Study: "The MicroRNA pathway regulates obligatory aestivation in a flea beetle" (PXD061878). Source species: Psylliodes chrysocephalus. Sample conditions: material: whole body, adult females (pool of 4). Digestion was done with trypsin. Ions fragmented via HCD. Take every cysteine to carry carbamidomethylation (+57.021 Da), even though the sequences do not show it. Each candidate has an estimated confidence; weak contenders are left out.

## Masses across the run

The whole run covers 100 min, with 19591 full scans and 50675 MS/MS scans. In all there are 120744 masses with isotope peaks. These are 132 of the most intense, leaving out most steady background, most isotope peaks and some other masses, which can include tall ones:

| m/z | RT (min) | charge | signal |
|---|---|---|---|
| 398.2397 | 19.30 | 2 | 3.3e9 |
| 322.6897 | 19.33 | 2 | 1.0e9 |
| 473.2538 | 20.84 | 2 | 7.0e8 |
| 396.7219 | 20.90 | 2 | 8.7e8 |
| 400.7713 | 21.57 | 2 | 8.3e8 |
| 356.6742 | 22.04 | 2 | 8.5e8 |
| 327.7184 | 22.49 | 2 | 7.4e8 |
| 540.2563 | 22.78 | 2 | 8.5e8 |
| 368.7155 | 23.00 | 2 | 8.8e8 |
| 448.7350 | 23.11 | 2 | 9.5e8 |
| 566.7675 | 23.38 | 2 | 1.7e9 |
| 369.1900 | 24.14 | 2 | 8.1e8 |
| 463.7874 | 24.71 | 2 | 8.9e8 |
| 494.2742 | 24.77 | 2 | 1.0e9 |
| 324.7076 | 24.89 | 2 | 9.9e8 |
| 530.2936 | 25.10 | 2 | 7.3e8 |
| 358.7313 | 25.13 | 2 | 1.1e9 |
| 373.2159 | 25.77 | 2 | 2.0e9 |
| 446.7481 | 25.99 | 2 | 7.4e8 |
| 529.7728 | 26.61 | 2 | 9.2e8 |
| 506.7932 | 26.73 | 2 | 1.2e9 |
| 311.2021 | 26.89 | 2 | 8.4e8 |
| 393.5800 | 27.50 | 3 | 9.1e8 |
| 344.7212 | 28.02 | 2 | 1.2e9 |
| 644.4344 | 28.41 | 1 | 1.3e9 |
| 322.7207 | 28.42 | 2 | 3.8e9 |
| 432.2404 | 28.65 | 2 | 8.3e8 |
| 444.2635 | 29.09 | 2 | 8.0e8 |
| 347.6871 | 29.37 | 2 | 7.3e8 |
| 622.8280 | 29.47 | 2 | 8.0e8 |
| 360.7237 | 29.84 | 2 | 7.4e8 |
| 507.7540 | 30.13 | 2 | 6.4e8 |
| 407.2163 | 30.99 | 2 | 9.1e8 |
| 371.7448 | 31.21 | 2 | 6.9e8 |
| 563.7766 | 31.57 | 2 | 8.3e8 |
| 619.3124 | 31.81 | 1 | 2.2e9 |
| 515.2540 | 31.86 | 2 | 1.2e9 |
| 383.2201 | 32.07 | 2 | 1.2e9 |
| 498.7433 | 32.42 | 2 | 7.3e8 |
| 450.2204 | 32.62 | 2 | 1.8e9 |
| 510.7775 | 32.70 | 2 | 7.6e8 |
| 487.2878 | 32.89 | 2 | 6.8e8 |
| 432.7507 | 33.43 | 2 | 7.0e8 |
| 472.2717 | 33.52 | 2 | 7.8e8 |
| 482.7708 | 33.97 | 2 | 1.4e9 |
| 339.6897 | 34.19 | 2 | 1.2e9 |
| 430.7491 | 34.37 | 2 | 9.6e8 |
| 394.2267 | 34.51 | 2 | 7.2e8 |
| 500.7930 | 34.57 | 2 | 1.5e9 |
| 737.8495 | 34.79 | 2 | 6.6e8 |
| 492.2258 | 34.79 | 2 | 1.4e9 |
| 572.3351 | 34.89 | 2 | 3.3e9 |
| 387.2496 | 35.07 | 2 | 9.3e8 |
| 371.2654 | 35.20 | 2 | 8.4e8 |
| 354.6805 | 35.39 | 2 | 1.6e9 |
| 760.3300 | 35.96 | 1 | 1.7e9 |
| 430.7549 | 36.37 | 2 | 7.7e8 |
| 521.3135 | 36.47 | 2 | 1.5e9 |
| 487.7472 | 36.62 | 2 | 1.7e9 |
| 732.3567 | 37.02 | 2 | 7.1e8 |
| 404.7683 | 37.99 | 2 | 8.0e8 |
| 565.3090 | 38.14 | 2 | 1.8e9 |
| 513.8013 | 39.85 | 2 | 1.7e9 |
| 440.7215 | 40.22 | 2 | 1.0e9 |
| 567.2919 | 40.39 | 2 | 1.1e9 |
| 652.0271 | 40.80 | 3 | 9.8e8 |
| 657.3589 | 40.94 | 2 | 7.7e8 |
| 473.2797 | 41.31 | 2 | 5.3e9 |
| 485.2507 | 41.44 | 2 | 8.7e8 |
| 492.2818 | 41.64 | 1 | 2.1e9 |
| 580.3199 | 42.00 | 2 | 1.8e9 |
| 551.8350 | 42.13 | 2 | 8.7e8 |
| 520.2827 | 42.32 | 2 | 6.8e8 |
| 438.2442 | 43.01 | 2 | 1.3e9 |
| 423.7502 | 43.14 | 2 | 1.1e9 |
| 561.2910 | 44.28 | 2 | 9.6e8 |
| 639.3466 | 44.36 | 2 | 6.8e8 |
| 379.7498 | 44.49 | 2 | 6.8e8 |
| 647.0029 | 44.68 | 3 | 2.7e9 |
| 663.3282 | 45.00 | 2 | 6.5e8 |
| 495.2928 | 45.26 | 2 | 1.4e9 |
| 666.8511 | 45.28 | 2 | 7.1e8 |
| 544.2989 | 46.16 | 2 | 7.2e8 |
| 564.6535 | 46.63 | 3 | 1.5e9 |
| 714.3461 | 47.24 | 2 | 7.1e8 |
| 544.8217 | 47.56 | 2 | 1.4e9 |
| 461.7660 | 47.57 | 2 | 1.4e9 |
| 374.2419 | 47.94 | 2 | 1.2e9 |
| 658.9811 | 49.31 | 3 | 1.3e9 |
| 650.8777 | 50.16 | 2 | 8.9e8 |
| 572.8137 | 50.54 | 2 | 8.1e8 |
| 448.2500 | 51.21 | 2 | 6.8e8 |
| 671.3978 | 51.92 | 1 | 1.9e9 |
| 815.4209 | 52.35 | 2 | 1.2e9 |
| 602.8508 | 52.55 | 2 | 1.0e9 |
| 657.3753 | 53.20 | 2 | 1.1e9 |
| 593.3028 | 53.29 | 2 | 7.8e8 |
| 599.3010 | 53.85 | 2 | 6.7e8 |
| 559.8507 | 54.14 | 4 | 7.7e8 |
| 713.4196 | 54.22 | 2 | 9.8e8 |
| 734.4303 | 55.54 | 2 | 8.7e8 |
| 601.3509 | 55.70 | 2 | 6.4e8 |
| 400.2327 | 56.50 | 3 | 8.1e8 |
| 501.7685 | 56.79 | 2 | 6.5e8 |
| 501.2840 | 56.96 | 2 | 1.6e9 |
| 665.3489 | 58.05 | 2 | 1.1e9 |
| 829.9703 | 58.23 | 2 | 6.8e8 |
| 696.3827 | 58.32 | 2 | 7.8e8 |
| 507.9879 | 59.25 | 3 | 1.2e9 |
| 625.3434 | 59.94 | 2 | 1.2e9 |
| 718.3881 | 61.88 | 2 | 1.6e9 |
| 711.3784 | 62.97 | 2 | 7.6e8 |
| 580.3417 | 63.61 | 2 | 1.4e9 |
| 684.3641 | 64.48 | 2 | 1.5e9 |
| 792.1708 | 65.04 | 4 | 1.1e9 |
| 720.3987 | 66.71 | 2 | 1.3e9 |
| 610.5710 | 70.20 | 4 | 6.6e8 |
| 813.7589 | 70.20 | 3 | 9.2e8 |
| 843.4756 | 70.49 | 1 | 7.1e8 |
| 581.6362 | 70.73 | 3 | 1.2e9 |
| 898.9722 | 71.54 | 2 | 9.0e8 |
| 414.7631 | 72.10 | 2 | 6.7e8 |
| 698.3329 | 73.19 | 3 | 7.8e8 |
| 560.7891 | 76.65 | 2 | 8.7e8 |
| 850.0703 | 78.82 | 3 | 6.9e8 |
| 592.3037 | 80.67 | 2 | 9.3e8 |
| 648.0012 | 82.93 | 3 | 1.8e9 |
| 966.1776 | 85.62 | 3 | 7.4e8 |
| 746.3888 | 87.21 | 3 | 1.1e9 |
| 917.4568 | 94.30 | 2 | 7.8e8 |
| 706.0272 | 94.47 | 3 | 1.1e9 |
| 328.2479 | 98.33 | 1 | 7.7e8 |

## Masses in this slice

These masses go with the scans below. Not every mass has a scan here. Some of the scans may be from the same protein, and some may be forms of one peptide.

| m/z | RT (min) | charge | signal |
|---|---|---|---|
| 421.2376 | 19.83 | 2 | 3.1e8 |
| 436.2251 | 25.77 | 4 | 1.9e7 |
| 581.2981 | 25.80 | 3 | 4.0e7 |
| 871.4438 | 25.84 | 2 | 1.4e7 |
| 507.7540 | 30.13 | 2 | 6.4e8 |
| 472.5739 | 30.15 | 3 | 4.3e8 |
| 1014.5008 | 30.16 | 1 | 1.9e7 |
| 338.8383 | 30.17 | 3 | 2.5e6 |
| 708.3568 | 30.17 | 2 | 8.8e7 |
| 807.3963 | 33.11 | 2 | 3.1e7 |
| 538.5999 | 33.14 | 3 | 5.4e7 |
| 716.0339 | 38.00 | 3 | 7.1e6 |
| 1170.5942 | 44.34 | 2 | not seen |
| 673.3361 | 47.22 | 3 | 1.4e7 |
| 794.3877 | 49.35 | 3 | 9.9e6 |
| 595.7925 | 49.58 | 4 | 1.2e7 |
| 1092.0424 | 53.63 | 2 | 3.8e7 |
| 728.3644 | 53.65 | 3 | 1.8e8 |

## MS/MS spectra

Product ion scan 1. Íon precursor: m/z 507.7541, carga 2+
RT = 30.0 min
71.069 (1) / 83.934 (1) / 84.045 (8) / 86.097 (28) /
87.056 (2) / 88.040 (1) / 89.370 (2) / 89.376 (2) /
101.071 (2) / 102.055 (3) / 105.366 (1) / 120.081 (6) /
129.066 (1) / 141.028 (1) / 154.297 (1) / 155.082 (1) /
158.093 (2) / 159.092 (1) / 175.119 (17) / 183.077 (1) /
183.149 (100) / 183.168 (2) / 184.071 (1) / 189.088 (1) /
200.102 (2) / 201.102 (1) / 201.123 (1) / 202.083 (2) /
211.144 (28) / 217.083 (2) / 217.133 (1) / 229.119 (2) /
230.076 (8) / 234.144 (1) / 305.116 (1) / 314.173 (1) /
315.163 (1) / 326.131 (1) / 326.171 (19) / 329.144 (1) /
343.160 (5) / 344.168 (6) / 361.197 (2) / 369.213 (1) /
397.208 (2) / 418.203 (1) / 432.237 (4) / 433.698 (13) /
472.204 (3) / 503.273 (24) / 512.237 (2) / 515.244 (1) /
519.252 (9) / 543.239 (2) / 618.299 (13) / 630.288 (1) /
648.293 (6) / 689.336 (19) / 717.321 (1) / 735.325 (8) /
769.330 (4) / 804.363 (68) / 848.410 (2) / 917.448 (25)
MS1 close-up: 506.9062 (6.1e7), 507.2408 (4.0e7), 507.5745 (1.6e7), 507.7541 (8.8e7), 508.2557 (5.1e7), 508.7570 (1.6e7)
Call: PLDADAAWR (very high)
Fragment ions:
71.069 (1) = none / 83.934 (1) = none / 84.045 (8) = none / 86.097 (28) = L/I immonium /
87.056 (2) = none / 88.040 (1) = D immonium / 89.370 (2) = none / 89.376 (2) = none /
101.071 (2) = none / 102.055 (3) = none / 105.366 (1) = none / 120.081 (6) = none /
129.066 (1) = none / 141.028 (1) = none / 154.297 (1) = none / 155.082 (1) = none /
158.093 (2) = y1-NH3 / 159.092 (1) = W immonium / 175.119 (17) = y1 / 183.077 (1) = none /
183.149 (100) = a2 / 183.168 (2) = none / 184.071 (1) = none / 189.088 (1) = none /
200.102 (2) = none / 201.102 (1) = none / 201.123 (1) = LD-CO internal / 202.083 (2) = none /
211.144 (28) = b2 / 217.083 (2) = none / 217.133 (1) = none / 229.119 (2) = LD internal /
230.076 (8) = none / 234.144 (1) = none / 305.116 (1) = none / 314.173 (1) = none /
315.163 (1) = none / 326.131 (1) = none / 326.171 (19) = b3 / 329.144 (1) = ADAA internal /
343.160 (5) = none / 344.168 (6) = y2-NH3 / 361.197 (2) = y2 / 369.213 (1) = a4 /
397.208 (2) = b4 / 418.203 (1) = none / 432.237 (4) = y3 / 433.698 (13) = none /
472.204 (3) = none / 503.273 (24) = y4 / 512.237 (2) = b5 / 515.244 (1) = none /
519.252 (9) = none / 543.239 (2) = none / 618.299 (13) = y5 / 630.288 (1) = none /
648.293 (6) = none / 689.336 (19) = y6 / 717.321 (1) = none / 735.325 (8) = none /
769.330 (4) = none / 804.363 (68) = y7 / 848.410 (2) = none / 917.448 (25) = y8

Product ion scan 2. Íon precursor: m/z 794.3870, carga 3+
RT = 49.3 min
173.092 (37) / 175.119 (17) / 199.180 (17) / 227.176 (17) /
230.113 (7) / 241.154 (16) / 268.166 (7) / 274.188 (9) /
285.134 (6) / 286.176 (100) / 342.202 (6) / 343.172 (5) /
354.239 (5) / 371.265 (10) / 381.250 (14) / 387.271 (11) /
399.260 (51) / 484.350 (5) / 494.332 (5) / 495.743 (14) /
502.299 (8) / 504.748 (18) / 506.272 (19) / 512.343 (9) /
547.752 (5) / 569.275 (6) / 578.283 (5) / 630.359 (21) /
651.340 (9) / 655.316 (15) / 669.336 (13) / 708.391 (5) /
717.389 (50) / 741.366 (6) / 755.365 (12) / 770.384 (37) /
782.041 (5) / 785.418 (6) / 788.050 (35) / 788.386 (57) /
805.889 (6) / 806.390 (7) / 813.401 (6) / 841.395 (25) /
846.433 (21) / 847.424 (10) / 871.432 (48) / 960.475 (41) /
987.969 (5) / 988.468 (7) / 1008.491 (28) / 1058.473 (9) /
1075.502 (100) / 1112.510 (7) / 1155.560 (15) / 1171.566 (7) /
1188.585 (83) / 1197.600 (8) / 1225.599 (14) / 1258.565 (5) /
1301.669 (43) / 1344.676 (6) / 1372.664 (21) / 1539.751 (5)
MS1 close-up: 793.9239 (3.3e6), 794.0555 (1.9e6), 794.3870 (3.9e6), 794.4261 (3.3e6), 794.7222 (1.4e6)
Call: GREPSQWPSSIFHTTYPFSR picked at isotope +1 (very high)
Fragment ions:
173.092 (37) = none / 175.119 (17) = y1 / 199.180 (17) = none / 227.176 (17) = none /
230.113 (7) = none / 241.154 (16) = none / 268.166 (7) = none / 274.188 (9) = none /
285.134 (6) = FH internal / 286.176 (100) = none / 342.202 (6) = none / 343.172 (5) = b3 /
354.239 (5) = none / 371.265 (10) = none / 381.250 (14) = none / 387.271 (11) = none /
399.260 (51) = none / 484.350 (5) = none / 494.332 (5) = none / 495.743 (14) = y8-H2O^2 /
502.299 (8) = none / 504.748 (18) = y8^2 / 506.272 (19) = y4 / 512.343 (9) = none /
547.752 (5) = b10-H2O^2 / 569.275 (6) = y9-H2O^2 / 578.283 (5) = y9^2 / 630.359 (21) = none /
651.340 (9) = none / 655.316 (15) = b6 / 669.336 (13) = y5 / 708.391 (5) = none /
717.389 (50) = none / 741.366 (6) = none / 755.365 (12) = b13^2 / 770.384 (37) = y6 /
782.041 (5) = none / 785.418 (6) = none / 788.050 (35) = precursor-H2O^3 / 788.386 (57) = precursor-NH3^3 /
805.889 (6) = b14^2 / 806.390 (7) = b14^2 isotope / 813.401 (6) = a7 / 841.395 (25) = b7 /
846.433 (21) = none / 847.424 (10) = none / 871.432 (48) = y7 / 960.475 (41) = none /
987.969 (5) = none / 988.468 (7) = none / 1008.491 (28) = y8 / 1058.473 (9) = none /
1075.502 (100) = y18-NH3^2 / 1112.510 (7) = b10 / 1155.560 (15) = y9 / 1171.566 (7) = none /
1188.585 (83) = none / 1197.600 (8) = a11 / 1225.599 (14) = b11 / 1258.565 (5) = none /
1301.669 (43) = none / 1344.676 (6) = a12 / 1372.664 (21) = b12 / 1539.751 (5) = y13

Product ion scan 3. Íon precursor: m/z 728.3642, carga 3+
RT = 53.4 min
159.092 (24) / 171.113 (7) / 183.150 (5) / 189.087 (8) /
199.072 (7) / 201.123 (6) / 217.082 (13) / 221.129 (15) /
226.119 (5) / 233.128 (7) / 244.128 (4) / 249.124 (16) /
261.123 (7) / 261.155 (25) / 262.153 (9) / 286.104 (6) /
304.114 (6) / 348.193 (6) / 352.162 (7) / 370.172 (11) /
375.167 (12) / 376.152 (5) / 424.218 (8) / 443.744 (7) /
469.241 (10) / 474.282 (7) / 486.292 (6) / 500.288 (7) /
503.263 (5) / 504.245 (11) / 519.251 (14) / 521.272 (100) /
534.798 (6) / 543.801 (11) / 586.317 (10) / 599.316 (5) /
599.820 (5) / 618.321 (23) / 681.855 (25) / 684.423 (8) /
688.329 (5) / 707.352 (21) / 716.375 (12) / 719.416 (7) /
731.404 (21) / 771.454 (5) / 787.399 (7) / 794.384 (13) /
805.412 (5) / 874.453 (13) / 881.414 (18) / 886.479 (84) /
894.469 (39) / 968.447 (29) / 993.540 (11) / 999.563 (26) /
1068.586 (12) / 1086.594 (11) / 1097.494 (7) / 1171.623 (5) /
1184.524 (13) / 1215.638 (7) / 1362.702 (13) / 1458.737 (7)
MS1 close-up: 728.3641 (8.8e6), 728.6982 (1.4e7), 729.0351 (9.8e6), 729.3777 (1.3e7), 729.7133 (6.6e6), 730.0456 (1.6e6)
Call: GIFRPISDISESSSWPYNK (very high)
Fragment ions:
159.092 (24) = W immonium / 171.113 (7) = b2 / 183.150 (5) = none / 189.087 (8) = SE-CO internal /
199.072 (7) = SE-H2O internal / 201.123 (6) = IS internal / 217.082 (13) = SE internal / 221.129 (15) = none /
226.119 (5) = none / 233.128 (7) = PY-CO internal / 244.128 (4) = y2-NH3 / 249.124 (16) = none /
261.123 (7) = PY internal / 261.155 (25) = y2 / 262.153 (9) = none / 286.104 (6) = SES-H2O internal /
304.114 (6) = SES internal / 348.193 (6) = none / 352.162 (7) = none / 370.172 (11) = none /
375.167 (12) = PYN internal / 376.152 (5) = none / 424.218 (8) = y3 / 443.744 (7) = b8^2 /
469.241 (10) = none / 474.282 (7) = b4 / 486.292 (6) = none / 500.288 (7) = b9^2 /
503.263 (5) = y4-H2O / 504.245 (11) = y4-NH3 / 519.251 (14) = none / 521.272 (100) = y4 /
534.798 (6) = b10-H2O^2 / 543.801 (11) = b10^2 / 586.317 (10) = none / 599.316 (5) = b11-H2O^2 /
599.820 (5) = b11-H2O^2 isotope / 618.321 (23) = none / 681.855 (25) = none / 684.423 (8) = b6 /
688.329 (5) = none / 707.352 (21) = y5 / 716.375 (12) = none / 719.416 (7) = none /
731.404 (21) = none / 771.454 (5) = b7 / 787.399 (7) = none / 794.384 (13) = y6 /
805.412 (5) = none / 874.453 (13) = none / 881.414 (18) = y7 / 886.479 (84) = b8 /
894.469 (39) = none / 968.447 (29) = y8 / 993.540 (11) = none / 999.563 (26) = b9 /
1068.586 (12) = b10-H2O / 1086.594 (11) = b10 / 1097.494 (7) = y9 / 1171.623 (5) = none /
1184.524 (13) = y10 / 1215.638 (7) = b11 / 1362.702 (13) = none / 1458.737 (7) = none

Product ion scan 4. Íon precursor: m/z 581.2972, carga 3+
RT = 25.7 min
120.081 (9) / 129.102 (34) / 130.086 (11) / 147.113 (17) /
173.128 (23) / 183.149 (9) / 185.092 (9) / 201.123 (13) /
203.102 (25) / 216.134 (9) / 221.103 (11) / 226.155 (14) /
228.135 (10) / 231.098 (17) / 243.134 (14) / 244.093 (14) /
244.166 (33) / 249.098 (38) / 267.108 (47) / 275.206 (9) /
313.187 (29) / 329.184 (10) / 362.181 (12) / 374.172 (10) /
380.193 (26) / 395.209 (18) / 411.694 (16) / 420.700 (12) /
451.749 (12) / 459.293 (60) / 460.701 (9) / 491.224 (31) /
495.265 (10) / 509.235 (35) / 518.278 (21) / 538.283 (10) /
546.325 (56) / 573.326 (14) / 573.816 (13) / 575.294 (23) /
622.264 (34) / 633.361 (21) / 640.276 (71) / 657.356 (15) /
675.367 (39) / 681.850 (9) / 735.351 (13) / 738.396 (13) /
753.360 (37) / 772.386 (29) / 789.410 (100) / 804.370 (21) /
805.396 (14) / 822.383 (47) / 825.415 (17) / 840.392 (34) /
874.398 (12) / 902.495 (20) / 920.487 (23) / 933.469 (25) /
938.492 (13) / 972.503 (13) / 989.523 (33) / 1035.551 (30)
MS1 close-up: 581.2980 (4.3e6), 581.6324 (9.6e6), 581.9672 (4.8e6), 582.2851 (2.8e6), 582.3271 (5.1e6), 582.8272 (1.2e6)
Call: EHLEMISLNESPSKK (very high)
Fragment ions:
120.081 (9) = none / 129.102 (34) = y1-H2O / 130.086 (11) = y1-NH3 / 147.113 (17) = y1 /
173.128 (23) = IS-CO internal / 183.149 (9) = none / 185.092 (9) = SP internal / 201.123 (13) = IS internal /
203.102 (25) = none / 216.134 (9) = SK internal / 221.103 (11) = none / 226.155 (14) = none /
228.135 (10) = LN internal / 231.098 (17) = none / 243.134 (14) = LE internal / 244.093 (14) = NE internal /
244.166 (33) = none / 249.098 (38) = b2-H2O / 267.108 (47) = b2 / 275.206 (9) = y2 /
313.187 (29) = PSK internal / 329.184 (10) = y6-H2O^2 / 362.181 (12) = b3-H2O / 374.172 (10) = LEM internal /
380.193 (26) = b3 / 395.209 (18) = y7^2 / 411.694 (16) = b7-H2O^2 / 420.700 (12) = b7^2 /
451.749 (12) = y8^2 / 459.293 (60) = y4 / 460.701 (9) = none / 491.224 (31) = b4-H2O /
495.265 (10) = y9^2 / 509.235 (35) = b4 / 518.278 (21) = none / 538.283 (10) = y14^3 /
546.325 (56) = y5 / 573.326 (14) = none / 573.816 (13) = none / 575.294 (23) = precursor-H2O^3 /
622.264 (34) = b5-H2O / 633.361 (21) = none / 640.276 (71) = b5 / 657.356 (15) = y6-H2O /
675.367 (39) = y6 / 681.850 (9) = y12^2 / 735.351 (13) = b6-H2O / 738.396 (13) = y13^2 /
753.360 (37) = b6 / 772.386 (29) = y7-NH3 / 789.410 (100) = y7 / 804.370 (21) = none /
805.396 (14) = none / 822.383 (47) = b7-H2O / 825.415 (17) = none / 840.392 (34) = b7 /
874.398 (12) = none / 902.495 (20) = y8 / 920.487 (23) = none / 933.469 (25) = none /
938.492 (13) = none / 972.503 (13) = y9-NH3 / 989.523 (33) = y9 / 1035.551 (30) = none

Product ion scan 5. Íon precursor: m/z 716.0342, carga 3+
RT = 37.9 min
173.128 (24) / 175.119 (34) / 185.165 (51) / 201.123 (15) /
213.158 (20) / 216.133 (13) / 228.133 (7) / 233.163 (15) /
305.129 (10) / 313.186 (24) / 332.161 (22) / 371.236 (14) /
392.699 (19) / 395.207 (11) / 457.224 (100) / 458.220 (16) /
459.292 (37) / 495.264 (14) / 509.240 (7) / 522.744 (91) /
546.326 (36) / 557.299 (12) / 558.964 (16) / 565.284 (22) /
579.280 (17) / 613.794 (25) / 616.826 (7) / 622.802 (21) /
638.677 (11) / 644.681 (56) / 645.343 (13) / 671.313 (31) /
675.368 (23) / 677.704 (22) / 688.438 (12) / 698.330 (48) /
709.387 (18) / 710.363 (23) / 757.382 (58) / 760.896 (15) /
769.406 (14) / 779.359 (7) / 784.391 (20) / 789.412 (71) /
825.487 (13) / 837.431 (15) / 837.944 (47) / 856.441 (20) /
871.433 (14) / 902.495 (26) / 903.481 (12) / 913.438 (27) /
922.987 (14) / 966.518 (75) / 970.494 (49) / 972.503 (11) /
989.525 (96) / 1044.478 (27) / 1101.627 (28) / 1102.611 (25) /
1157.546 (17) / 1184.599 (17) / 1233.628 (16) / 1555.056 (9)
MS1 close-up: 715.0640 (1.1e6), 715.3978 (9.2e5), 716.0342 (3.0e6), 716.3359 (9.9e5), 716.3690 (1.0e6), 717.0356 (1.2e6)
Compared with scan 4, the neutral mass is about 404.21 Da heavier. Shared peaks include scan 4's y4, y5, y6, y7, y7^2, y8, y9 and y9^2. Moved by the same mass: scan 4's b2 to 671.31 (b5 here), b3 to 784.39 (b6 here), b4 to 913.44 (b7 here), b5 to 1044.48 (b8 here), b6 to 1157.55 (b9 here).
Call: (+42.01)-SFKEHLEMISLNESPSKK (very high)
Fragment ions:
173.128 (24) = IS-CO internal / 175.119 (34) = none / 185.165 (51) = none / 201.123 (15) = IS internal /
213.158 (20) = none / 216.133 (13) = SK internal / 228.133 (7) = LN internal / 233.163 (15) = none /
305.129 (10) = none / 313.186 (24) = PSK internal / 332.161 (22) = MIS internal / 371.236 (14) = none /
392.699 (19) = b6^2 / 395.207 (11) = y7^2 / 457.224 (100) = b7^2 / 458.220 (16) = none /
459.292 (37) = y4 / 495.264 (14) = y9^2 / 509.240 (7) = none / 522.744 (91) = b8^2 /
546.326 (36) = y5 / 557.299 (12) = none / 558.964 (16) = none / 565.284 (22) = none /
579.280 (17) = b9^2 / 613.794 (25) = b10-H2O^2 / 616.826 (7) = none / 622.802 (21) = b10^2 /
638.677 (11) = none / 644.681 (56) = none / 645.343 (13) = none / 671.313 (31) = b5 /
675.368 (23) = y6 / 677.704 (22) = none / 688.438 (12) = none / 698.330 (48) = none /
709.387 (18) = none / 710.363 (23) = precursor-NH3^3 / 757.382 (58) = none / 760.896 (15) = none /
769.406 (14) = none / 779.359 (7) = none / 784.391 (20) = b6 / 789.412 (71) = y7 /
825.487 (13) = none / 837.431 (15) = none / 837.944 (47) = none / 856.441 (20) = none /
871.433 (14) = y15^2 / 902.495 (26) = y8 / 903.481 (12) = none / 913.438 (27) = b7 /
922.987 (14) = none / 966.518 (75) = none / 970.494 (49) = none / 972.503 (11) = y9-NH3 /
989.525 (96) = y9 / 1044.478 (27) = b8 / 1101.627 (28) = none / 1102.611 (25) = y10 /
1157.546 (17) = b9 / 1184.599 (17) = none / 1233.628 (16) = y11 / 1555.056 (9) = none

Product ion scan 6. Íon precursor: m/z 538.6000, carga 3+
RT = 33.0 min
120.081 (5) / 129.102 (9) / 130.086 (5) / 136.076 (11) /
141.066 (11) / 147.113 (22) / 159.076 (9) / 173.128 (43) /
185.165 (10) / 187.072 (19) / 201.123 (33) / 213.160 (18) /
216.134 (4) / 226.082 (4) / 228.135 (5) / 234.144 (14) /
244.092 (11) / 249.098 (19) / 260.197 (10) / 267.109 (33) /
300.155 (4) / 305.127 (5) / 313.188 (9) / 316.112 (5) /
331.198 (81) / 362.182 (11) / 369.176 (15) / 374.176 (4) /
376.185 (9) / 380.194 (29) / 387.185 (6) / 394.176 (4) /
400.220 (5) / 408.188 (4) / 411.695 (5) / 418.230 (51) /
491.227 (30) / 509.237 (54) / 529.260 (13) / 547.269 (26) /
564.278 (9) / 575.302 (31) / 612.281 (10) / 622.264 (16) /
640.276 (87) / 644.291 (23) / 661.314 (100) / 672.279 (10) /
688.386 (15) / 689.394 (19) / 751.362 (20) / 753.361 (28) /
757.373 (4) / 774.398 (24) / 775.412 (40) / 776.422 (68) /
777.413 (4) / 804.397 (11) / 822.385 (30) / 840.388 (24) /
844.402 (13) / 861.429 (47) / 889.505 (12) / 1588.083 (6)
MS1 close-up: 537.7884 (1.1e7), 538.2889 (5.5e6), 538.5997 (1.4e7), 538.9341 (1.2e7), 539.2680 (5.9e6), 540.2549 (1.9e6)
Compared with scan 4, the neutral mass is about 128.09 Da lighter. Shared peaks include scan 4's b2, b3, b4, b5, b6, b7 and y1. Shifted by that mass: scan 4's y4 to 331.20 (y3 here), y5 to 418.23 (y4 here), y6 to 547.27 (y5 here), y7 to 661.31 (y6 here), y8 to 774.40 (y7 here).
Call: EHLEMISLNESPSK (very high)
Fragment ions:
120.081 (5) = none / 129.102 (9) = y1-H2O / 130.086 (5) = y1-NH3 / 136.076 (11) = none /
141.066 (11) = none / 147.113 (22) = y1 / 159.076 (9) = none / 173.128 (43) = IS-CO internal /
185.165 (10) = none / 187.072 (19) = none / 201.123 (33) = IS internal / 213.160 (18) = none /
216.134 (4) = y2-H2O / 226.082 (4) = NE-H2O internal / 228.135 (5) = LN internal / 234.144 (14) = y2 /
244.092 (11) = NE internal / 249.098 (19) = b2-H2O / 260.197 (10) = none / 267.109 (33) = b2 /
300.155 (4) = none / 305.127 (5) = none / 313.188 (9) = y3-H2O / 316.112 (5) = none /
331.198 (81) = y3 / 362.182 (11) = b3-H2O / 369.176 (15) = none / 374.176 (4) = LEM internal /
376.185 (9) = none / 380.194 (29) = b3 / 387.185 (6) = none / 394.176 (4) = none /
400.220 (5) = y4-H2O / 408.188 (4) = none / 411.695 (5) = b7-H2O^2 / 418.230 (51) = y4 /
491.227 (30) = b4-H2O / 509.237 (54) = b4 / 529.260 (13) = y5-H2O / 547.269 (26) = y5 /
564.278 (9) = none / 575.302 (31) = none / 612.281 (10) = a5 / 622.264 (16) = b5-H2O /
640.276 (87) = b5 / 644.291 (23) = y6-NH3 / 661.314 (100) = y6 / 672.279 (10) = none /
688.386 (15) = none / 689.394 (19) = none / 751.362 (20) = none / 753.361 (28) = b6 /
757.373 (4) = y7-NH3 / 774.398 (24) = y7 / 775.412 (40) = none / 776.422 (68) = none /
777.413 (4) = none / 804.397 (11) = none / 822.385 (30) = b7-H2O / 840.388 (24) = b7 /
844.402 (13) = y8-NH3 / 861.429 (47) = y8 / 889.505 (12) = none / 1588.083 (6) = none
Likely co-fragmented peptide: ADISIGEEIK, charge 2, m/z 537.79; its peaks: 187.07 b2; 260.20 y2; 300.16 b3; 387.19 b4; 575.30 y5; 688.39 y6

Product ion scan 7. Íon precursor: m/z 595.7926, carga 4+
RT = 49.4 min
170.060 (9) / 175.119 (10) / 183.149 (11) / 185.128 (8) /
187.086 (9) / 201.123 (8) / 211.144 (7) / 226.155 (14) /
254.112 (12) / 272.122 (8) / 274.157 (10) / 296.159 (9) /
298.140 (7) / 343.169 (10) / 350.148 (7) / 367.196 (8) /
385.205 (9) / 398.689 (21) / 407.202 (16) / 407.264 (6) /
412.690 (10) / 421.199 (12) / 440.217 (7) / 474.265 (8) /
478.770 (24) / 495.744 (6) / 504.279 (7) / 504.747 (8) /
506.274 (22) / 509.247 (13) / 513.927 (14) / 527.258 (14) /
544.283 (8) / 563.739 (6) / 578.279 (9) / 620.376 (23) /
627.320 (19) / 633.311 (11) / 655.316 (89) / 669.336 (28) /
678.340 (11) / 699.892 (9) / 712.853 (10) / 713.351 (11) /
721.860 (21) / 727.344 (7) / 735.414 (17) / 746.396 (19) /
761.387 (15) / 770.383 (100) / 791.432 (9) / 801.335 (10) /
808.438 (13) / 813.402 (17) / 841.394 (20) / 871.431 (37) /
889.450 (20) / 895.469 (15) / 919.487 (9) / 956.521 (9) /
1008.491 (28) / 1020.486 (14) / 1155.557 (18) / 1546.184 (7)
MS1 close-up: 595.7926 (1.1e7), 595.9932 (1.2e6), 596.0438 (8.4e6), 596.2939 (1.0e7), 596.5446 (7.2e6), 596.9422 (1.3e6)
Call: GREPSQWPSSIFHTTYPFSR (very high)
Fragment ions:
170.060 (9) = none / 175.119 (10) = y1 / 183.149 (11) = none / 185.128 (8) = none /
187.086 (9) = none / 201.123 (8) = SI internal / 211.144 (7) = none / 226.155 (14) = none /
254.112 (12) = PSS-H2O internal / 272.122 (8) = PSS internal / 274.157 (10) = none / 296.159 (9) = none /
298.140 (7) = none / 343.169 (10) = b3 / 350.148 (7) = none / 367.196 (8) = none /
385.205 (9) = PSSI internal / 398.689 (21) = none / 407.202 (16) = none / 407.264 (6) = none /
412.690 (10) = b7-NH3^2 / 421.199 (12) = b7^2 / 440.217 (7) = none / 474.265 (8) = none /
478.770 (24) = none / 495.744 (6) = y8-H2O^2 / 504.279 (7) = none / 504.747 (8) = y8^2 /
506.274 (22) = y4 / 509.247 (13) = b5-H2O / 513.927 (14) = y13^3 / 527.258 (14) = b5 /
544.283 (8) = none / 563.739 (6) = none / 578.279 (9) = y9^2 / 620.376 (23) = none /
627.320 (19) = a6 / 633.311 (11) = none / 655.316 (89) = b6 / 669.336 (28) = y5 /
678.340 (11) = y11^2 / 699.892 (9) = none / 712.853 (10) = y12-H2O^2 / 713.351 (11) = y12-NH3^2 /
721.860 (21) = y12^2 / 727.344 (7) = none / 735.414 (17) = none / 746.396 (19) = none /
761.387 (15) = y13-H2O^2 / 770.383 (100) = y6 / 791.432 (9) = none / 801.335 (10) = none /
808.438 (13) = none / 813.402 (17) = a7 / 841.394 (20) = b7 / 871.431 (37) = y7 /
889.450 (20) = none / 895.469 (15) = none / 919.487 (9) = none / 956.521 (9) = none /
1008.491 (28) = y8 / 1020.486 (14) = none / 1155.557 (18) = y9 / 1546.184 (7) = none

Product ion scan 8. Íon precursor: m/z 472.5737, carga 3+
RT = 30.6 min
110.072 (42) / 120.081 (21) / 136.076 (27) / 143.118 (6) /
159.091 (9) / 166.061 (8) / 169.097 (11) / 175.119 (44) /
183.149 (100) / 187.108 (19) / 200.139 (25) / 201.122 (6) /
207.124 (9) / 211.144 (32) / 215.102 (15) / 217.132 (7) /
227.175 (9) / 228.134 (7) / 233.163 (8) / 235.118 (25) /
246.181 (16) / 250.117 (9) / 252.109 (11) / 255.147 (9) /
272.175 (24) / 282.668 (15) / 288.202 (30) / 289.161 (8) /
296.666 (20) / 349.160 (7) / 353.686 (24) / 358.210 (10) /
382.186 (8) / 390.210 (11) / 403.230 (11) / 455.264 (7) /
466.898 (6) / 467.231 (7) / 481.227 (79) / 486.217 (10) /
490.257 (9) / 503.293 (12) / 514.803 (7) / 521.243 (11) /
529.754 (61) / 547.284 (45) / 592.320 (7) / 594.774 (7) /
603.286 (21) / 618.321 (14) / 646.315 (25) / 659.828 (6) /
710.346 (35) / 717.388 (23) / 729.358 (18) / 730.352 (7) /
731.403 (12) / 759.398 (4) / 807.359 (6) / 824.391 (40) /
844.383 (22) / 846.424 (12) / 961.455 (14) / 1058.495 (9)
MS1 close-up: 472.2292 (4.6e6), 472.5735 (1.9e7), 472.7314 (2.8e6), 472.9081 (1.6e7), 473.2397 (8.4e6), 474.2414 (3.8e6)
Call: PIFPHNYGSLDR (very high)
Fragment ions:
110.072 (42) = H immonium / 120.081 (21) = F immonium / 136.076 (27) = Y immonium / 143.118 (6) = none /
159.091 (9) = none / 166.061 (8) = none / 169.097 (11) = none / 175.119 (44) = y1 /
183.149 (100) = a2 / 187.108 (19) = none / 200.139 (25) = none / 201.122 (6) = SL internal /
207.124 (9) = PH-CO internal / 211.144 (32) = b2 / 215.102 (15) = none / 217.132 (7) = none /
227.175 (9) = none / 228.134 (7) = none / 233.163 (8) = none / 235.118 (25) = PH internal /
246.181 (16) = none / 250.117 (9) = none / 252.109 (11) = HN internal / 255.147 (9) = none /
272.175 (24) = none / 282.668 (15) = none / 288.202 (30) = none / 289.161 (8) = none /
296.666 (20) = b5^2 / 349.160 (7) = PHN internal / 353.686 (24) = b6^2 / 358.210 (10) = b3 /
382.186 (8) = FPH internal / 390.210 (11) = none / 403.230 (11) = y3 / 455.264 (7) = b4 /
466.898 (6) = precursor-NH3^3 / 467.231 (7) = precursor-NH3^3 isotope / 481.227 (79) = y8^2 / 486.217 (10) = none /
490.257 (9) = y4 / 503.293 (12) = none / 514.803 (7) = none / 521.243 (11) = y9-NH3^2 /
529.754 (61) = y9^2 / 547.284 (45) = y5 / 592.320 (7) = b5 / 594.774 (7) = y10-NH3^2 /
603.286 (21) = y10^2 / 618.321 (14) = none / 646.315 (25) = none / 659.828 (6) = y11^2 /
710.346 (35) = y6 / 717.388 (23) = none / 729.358 (18) = none / 730.352 (7) = none /
731.403 (12) = none / 759.398 (4) = none / 807.359 (6) = y7-NH3 / 824.391 (40) = y7 /
844.383 (22) = none / 846.424 (12) = none / 961.455 (14) = y8 / 1058.495 (9) = y9

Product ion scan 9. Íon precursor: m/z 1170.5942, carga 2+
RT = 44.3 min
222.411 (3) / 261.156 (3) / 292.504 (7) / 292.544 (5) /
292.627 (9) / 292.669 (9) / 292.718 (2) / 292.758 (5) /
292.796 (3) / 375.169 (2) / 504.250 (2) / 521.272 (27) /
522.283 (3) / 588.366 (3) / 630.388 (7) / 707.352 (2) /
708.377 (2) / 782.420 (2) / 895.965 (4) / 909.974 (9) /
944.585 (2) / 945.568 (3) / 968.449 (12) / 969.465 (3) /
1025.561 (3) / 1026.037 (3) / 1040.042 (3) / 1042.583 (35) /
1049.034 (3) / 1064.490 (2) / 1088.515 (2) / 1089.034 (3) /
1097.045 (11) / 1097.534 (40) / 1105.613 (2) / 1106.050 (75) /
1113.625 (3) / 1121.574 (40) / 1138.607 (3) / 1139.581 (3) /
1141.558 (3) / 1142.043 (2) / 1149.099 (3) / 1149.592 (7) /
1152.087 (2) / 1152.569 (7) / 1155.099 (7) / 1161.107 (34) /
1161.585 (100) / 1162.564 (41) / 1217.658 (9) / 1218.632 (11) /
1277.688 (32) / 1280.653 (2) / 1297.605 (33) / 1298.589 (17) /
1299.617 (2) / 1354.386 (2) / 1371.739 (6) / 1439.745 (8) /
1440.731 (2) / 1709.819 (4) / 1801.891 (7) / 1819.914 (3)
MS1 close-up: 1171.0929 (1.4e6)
Call: RGIFRPISDISESSSWPYNK picked at isotope +1 (high)
Fragment ions:
222.411 (3) = none / 261.156 (3) = y2 / 292.504 (7) = none / 292.544 (5) = none /
292.627 (9) = none / 292.669 (9) = none / 292.718 (2) = none / 292.758 (5) = none /
292.796 (3) = none / 375.169 (2) = PYN internal / 504.250 (2) = y4-NH3 / 521.272 (27) = y4 /
522.283 (3) = none / 588.366 (3) = none / 630.388 (7) = b5 / 707.352 (2) = y5 /
708.377 (2) = none / 782.420 (2) = none / 895.965 (4) = none / 909.974 (9) = b16^2 /
944.585 (2) = none / 945.568 (3) = none / 968.449 (12) = y8 / 969.465 (3) = none /
1025.561 (3) = b9-NH3 / 1026.037 (3) = none / 1040.042 (3) = none / 1042.583 (35) = b9 /
1049.034 (3) = none / 1064.490 (2) = none / 1088.515 (2) = b19-NH3^2 / 1089.034 (3) = none /
1097.045 (11) = b19^2 / 1097.534 (40) = none / 1105.613 (2) = none / 1106.050 (75) = none /
1113.625 (3) = none / 1121.574 (40) = none / 1138.607 (3) = none / 1139.581 (3) = none /
1141.558 (3) = none / 1142.043 (2) = none / 1149.099 (3) = none / 1149.592 (7) = none /
1152.087 (2) = none / 1152.569 (7) = none / 1155.099 (7) = none / 1161.107 (34) = precursor-H2O^2 /
1161.585 (100) = precursor-NH3^2 / 1162.564 (41) = none / 1217.658 (9) = none / 1218.632 (11) = none /
1277.688 (32) = none / 1280.653 (2) = none / 1297.605 (33) = y11 / 1298.589 (17) = none /
1299.617 (2) = none / 1354.386 (2) = none / 1371.739 (6) = b12 / 1439.745 (8) = none /
1440.731 (2) = none / 1709.819 (4) = y15 / 1801.891 (7) = b16-NH3 / 1819.914 (3) = none

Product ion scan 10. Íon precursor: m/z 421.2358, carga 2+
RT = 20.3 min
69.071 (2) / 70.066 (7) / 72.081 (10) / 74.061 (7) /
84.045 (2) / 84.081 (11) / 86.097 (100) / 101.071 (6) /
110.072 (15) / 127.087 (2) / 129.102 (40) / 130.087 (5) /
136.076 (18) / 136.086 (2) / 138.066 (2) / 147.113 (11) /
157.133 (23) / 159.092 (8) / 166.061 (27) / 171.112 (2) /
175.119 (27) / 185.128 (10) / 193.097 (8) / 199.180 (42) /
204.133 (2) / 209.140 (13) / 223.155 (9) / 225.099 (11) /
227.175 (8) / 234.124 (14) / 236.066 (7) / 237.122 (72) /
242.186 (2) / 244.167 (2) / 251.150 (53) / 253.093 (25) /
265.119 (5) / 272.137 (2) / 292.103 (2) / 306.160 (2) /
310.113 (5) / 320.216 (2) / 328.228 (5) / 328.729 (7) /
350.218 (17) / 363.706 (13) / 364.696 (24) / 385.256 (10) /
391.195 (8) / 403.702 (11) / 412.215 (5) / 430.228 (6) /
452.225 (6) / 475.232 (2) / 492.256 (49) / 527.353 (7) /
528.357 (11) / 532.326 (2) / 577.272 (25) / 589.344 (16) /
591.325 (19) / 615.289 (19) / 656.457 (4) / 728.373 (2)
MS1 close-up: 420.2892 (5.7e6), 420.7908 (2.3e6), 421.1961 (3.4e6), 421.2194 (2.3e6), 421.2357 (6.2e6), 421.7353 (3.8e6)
Call: IHVPGYR (low)
Fragment ions:
69.071 (2) = none / 70.066 (7) = P immonium / 72.081 (10) = V immonium / 74.061 (7) = none /
84.045 (2) = none / 84.081 (11) = none / 86.097 (100) = L/I immonium / 101.071 (6) = none /
110.072 (15) = H immonium / 127.087 (2) = none / 129.102 (40) = none / 130.087 (5) = none /
136.076 (18) = Y immonium / 136.086 (2) = none / 138.066 (2) = none / 147.113 (11) = none /
157.133 (23) = none / 159.092 (8) = none / 166.061 (27) = none / 171.112 (2) = none /
175.119 (27) = y1 / 185.128 (10) = none / 193.097 (8) = none / 199.180 (42) = none /
204.133 (2) = none / 209.140 (13) = none / 223.155 (9) = a2 / 225.099 (11) = none /
227.175 (8) = none / 234.124 (14) = none / 236.066 (7) = none / 237.122 (72) = none /
242.186 (2) = none / 244.167 (2) = none / 251.150 (53) = b2 / 253.093 (25) = none /
265.119 (5) = none / 272.137 (2) = none / 292.103 (2) = none / 306.160 (2) = none /
310.113 (5) = none / 320.216 (2) = none / 328.228 (5) = none / 328.729 (7) = none /
350.218 (17) = b3 / 363.706 (13) = none / 364.696 (24) = y6^2 / 385.256 (10) = none /
391.195 (8) = none / 403.702 (11) = none / 412.215 (5) = none / 430.228 (6) = none /
452.225 (6) = none / 475.232 (2) = y4-NH3 / 492.256 (49) = y4 / 527.353 (7) = none /
528.357 (11) = none / 532.326 (2) = none / 577.272 (25) = none / 589.344 (16) = none /
591.325 (19) = y5 / 615.289 (19) = none / 656.457 (4) = none / 728.373 (2) = none

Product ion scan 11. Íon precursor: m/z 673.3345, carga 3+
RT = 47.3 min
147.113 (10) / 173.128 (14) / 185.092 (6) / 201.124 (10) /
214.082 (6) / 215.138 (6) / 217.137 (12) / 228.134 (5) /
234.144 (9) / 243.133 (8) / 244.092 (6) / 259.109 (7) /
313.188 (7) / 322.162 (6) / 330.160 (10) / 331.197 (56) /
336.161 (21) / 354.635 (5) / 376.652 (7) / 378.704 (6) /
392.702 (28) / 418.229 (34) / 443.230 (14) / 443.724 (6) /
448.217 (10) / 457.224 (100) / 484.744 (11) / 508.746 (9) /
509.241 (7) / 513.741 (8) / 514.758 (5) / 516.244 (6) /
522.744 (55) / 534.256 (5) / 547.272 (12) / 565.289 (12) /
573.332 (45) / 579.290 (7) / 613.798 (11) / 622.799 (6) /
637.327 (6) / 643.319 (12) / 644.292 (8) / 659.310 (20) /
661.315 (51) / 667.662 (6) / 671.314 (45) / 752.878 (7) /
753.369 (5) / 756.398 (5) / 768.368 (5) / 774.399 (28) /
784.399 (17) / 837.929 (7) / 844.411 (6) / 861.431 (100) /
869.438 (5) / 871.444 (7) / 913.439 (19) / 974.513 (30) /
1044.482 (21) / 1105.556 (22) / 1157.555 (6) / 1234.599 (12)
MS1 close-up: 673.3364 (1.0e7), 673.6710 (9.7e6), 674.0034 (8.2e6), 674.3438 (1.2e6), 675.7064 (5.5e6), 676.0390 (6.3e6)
Relative to scan 5, the neutral mass is about 128.10 Da lighter. Recurring here: that scan's b6^2, b7, b7^2, b8, b8^2, b9, b9^2 and b10^2. Moved by the same mass: scan 5's y4 to 331.20 (y3 here), y5 to 418.23 (y4 here), y6 to 547.27 (y5 here), y7 to 661.32 (y6 here), y8 to 774.40 (y7 here).
Call: (+42.01)-SFKEHLEMISLNESPSK (very high)
Fragment ions:
147.113 (10) = y1 / 173.128 (14) = IS-CO internal / 185.092 (6) = SP internal / 201.124 (10) = IS internal /
214.082 (6) = none / 215.138 (6) = LE-CO internal / 217.137 (12) = none / 228.134 (5) = LN internal /
234.144 (9) = y2 / 243.133 (8) = LE internal / 244.092 (6) = NE internal / 259.109 (7) = b2-H2O /
313.188 (7) = y3-H2O / 322.162 (6) = none / 330.160 (10) = none / 331.197 (56) = y3 /
336.161 (21) = b5^2 / 354.635 (5) = none / 376.652 (7) = none / 378.704 (6) = none /
392.702 (28) = b6^2 / 418.229 (34) = y4 / 443.230 (14) = none / 443.724 (6) = none /
448.217 (10) = b7-H2O^2 / 457.224 (100) = b7^2 / 484.744 (11) = none / 508.746 (9) = none /
509.241 (7) = none / 513.741 (8) = b8-H2O^2 / 514.758 (5) = none / 516.244 (6) = b4-H2O /
522.744 (55) = b8^2 / 534.256 (5) = b4 / 547.272 (12) = y5 / 565.289 (12) = none /
573.332 (45) = none / 579.290 (7) = b9^2 / 613.798 (11) = b10-H2O^2 / 622.799 (6) = b10^2 /
637.327 (6) = none / 643.319 (12) = a5 / 644.292 (8) = y6-NH3 / 659.310 (20) = none /
661.315 (51) = y6 / 667.662 (6) = precursor-NH3^3 / 671.314 (45) = b5 / 752.878 (7) = none /
753.369 (5) = none / 756.398 (5) = a6 / 768.368 (5) = none / 774.399 (28) = y7 /
784.399 (17) = b6 / 837.929 (7) = none / 844.411 (6) = b14^2 / 861.431 (100) = y8 /
869.438 (5) = none / 871.444 (7) = y15^2 / 913.439 (19) = b7 / 974.513 (30) = y9 /
1044.482 (21) = b8 / 1105.556 (22) = y10 / 1157.555 (6) = b9 / 1234.599 (12) = y11

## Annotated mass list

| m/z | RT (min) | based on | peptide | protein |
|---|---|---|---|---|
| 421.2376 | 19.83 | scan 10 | IHVPGYR (uncertain) | Myofilin (A0A9P0D7X3), if the peptide is right |
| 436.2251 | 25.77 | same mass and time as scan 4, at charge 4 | EHLEMISLNESPSKK | Myofilin (A0A9P0D7X3) |
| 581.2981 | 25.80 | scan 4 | EHLEMISLNESPSKK | Myofilin (A0A9P0D7X3) |
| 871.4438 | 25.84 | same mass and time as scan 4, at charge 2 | EHLEMISLNESPSKK | Myofilin (A0A9P0D7X3) |
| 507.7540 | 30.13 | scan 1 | PLDADAAWR | Myofilin (A0A9P0D7X3) |
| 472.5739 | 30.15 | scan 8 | PIFPHNYGSLDR | Myofilin (A0A9P0D7X3) |
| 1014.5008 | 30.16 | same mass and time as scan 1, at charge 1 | PLDADAAWR | Myofilin (A0A9P0D7X3) |
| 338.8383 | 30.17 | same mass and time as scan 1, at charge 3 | PLDADAAWR | Myofilin (A0A9P0D7X3) |
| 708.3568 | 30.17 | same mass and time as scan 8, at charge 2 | PIFPHNYGSLDR | Myofilin (A0A9P0D7X3) |
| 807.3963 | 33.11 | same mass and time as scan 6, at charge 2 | EHLEMISLNESPSK | Myofilin (A0A9P0D7X3) |
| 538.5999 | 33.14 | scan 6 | EHLEMISLNESPSK | Myofilin (A0A9P0D7X3) |
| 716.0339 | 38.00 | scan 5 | (+42.01)-SFKEHLEMISLNESPSKK | Myofilin (A0A9P0D7X3) |
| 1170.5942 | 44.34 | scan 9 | RGIFRPISDISESSSWPYNK picked at isotope +1 | Myofilin (A0A9P0D7X3) |
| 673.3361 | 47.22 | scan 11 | (+42.01)-SFKEHLEMISLNESPSK | Myofilin (A0A9P0D7X3) |
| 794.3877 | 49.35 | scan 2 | GREPSQWPSSIFHTTYPFSR picked at isotope +1 | Myofilin (A0A9P0D7X3) |
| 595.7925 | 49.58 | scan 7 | GREPSQWPSSIFHTTYPFSR | Myofilin (A0A9P0D7X3) |
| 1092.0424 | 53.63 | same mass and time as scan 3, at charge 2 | GIFRPISDISESSSWPYNK | Myofilin (A0A9P0D7X3) |
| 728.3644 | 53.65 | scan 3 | GIFRPISDISESSSWPYNK | Myofilin (A0A9P0D7X3) |

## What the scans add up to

- Scans 1, 2, 3, 4, 5, 6, 7, 8, 9 and 11: 9 peptides of Myofilin (PSYICH_LOCUS15409, A0A9P0D7X3). These scans cover residues 2-19, 46-65, 99-110, 122-130 and 138-157 of its 313 residues. Scan 10 may belong here too.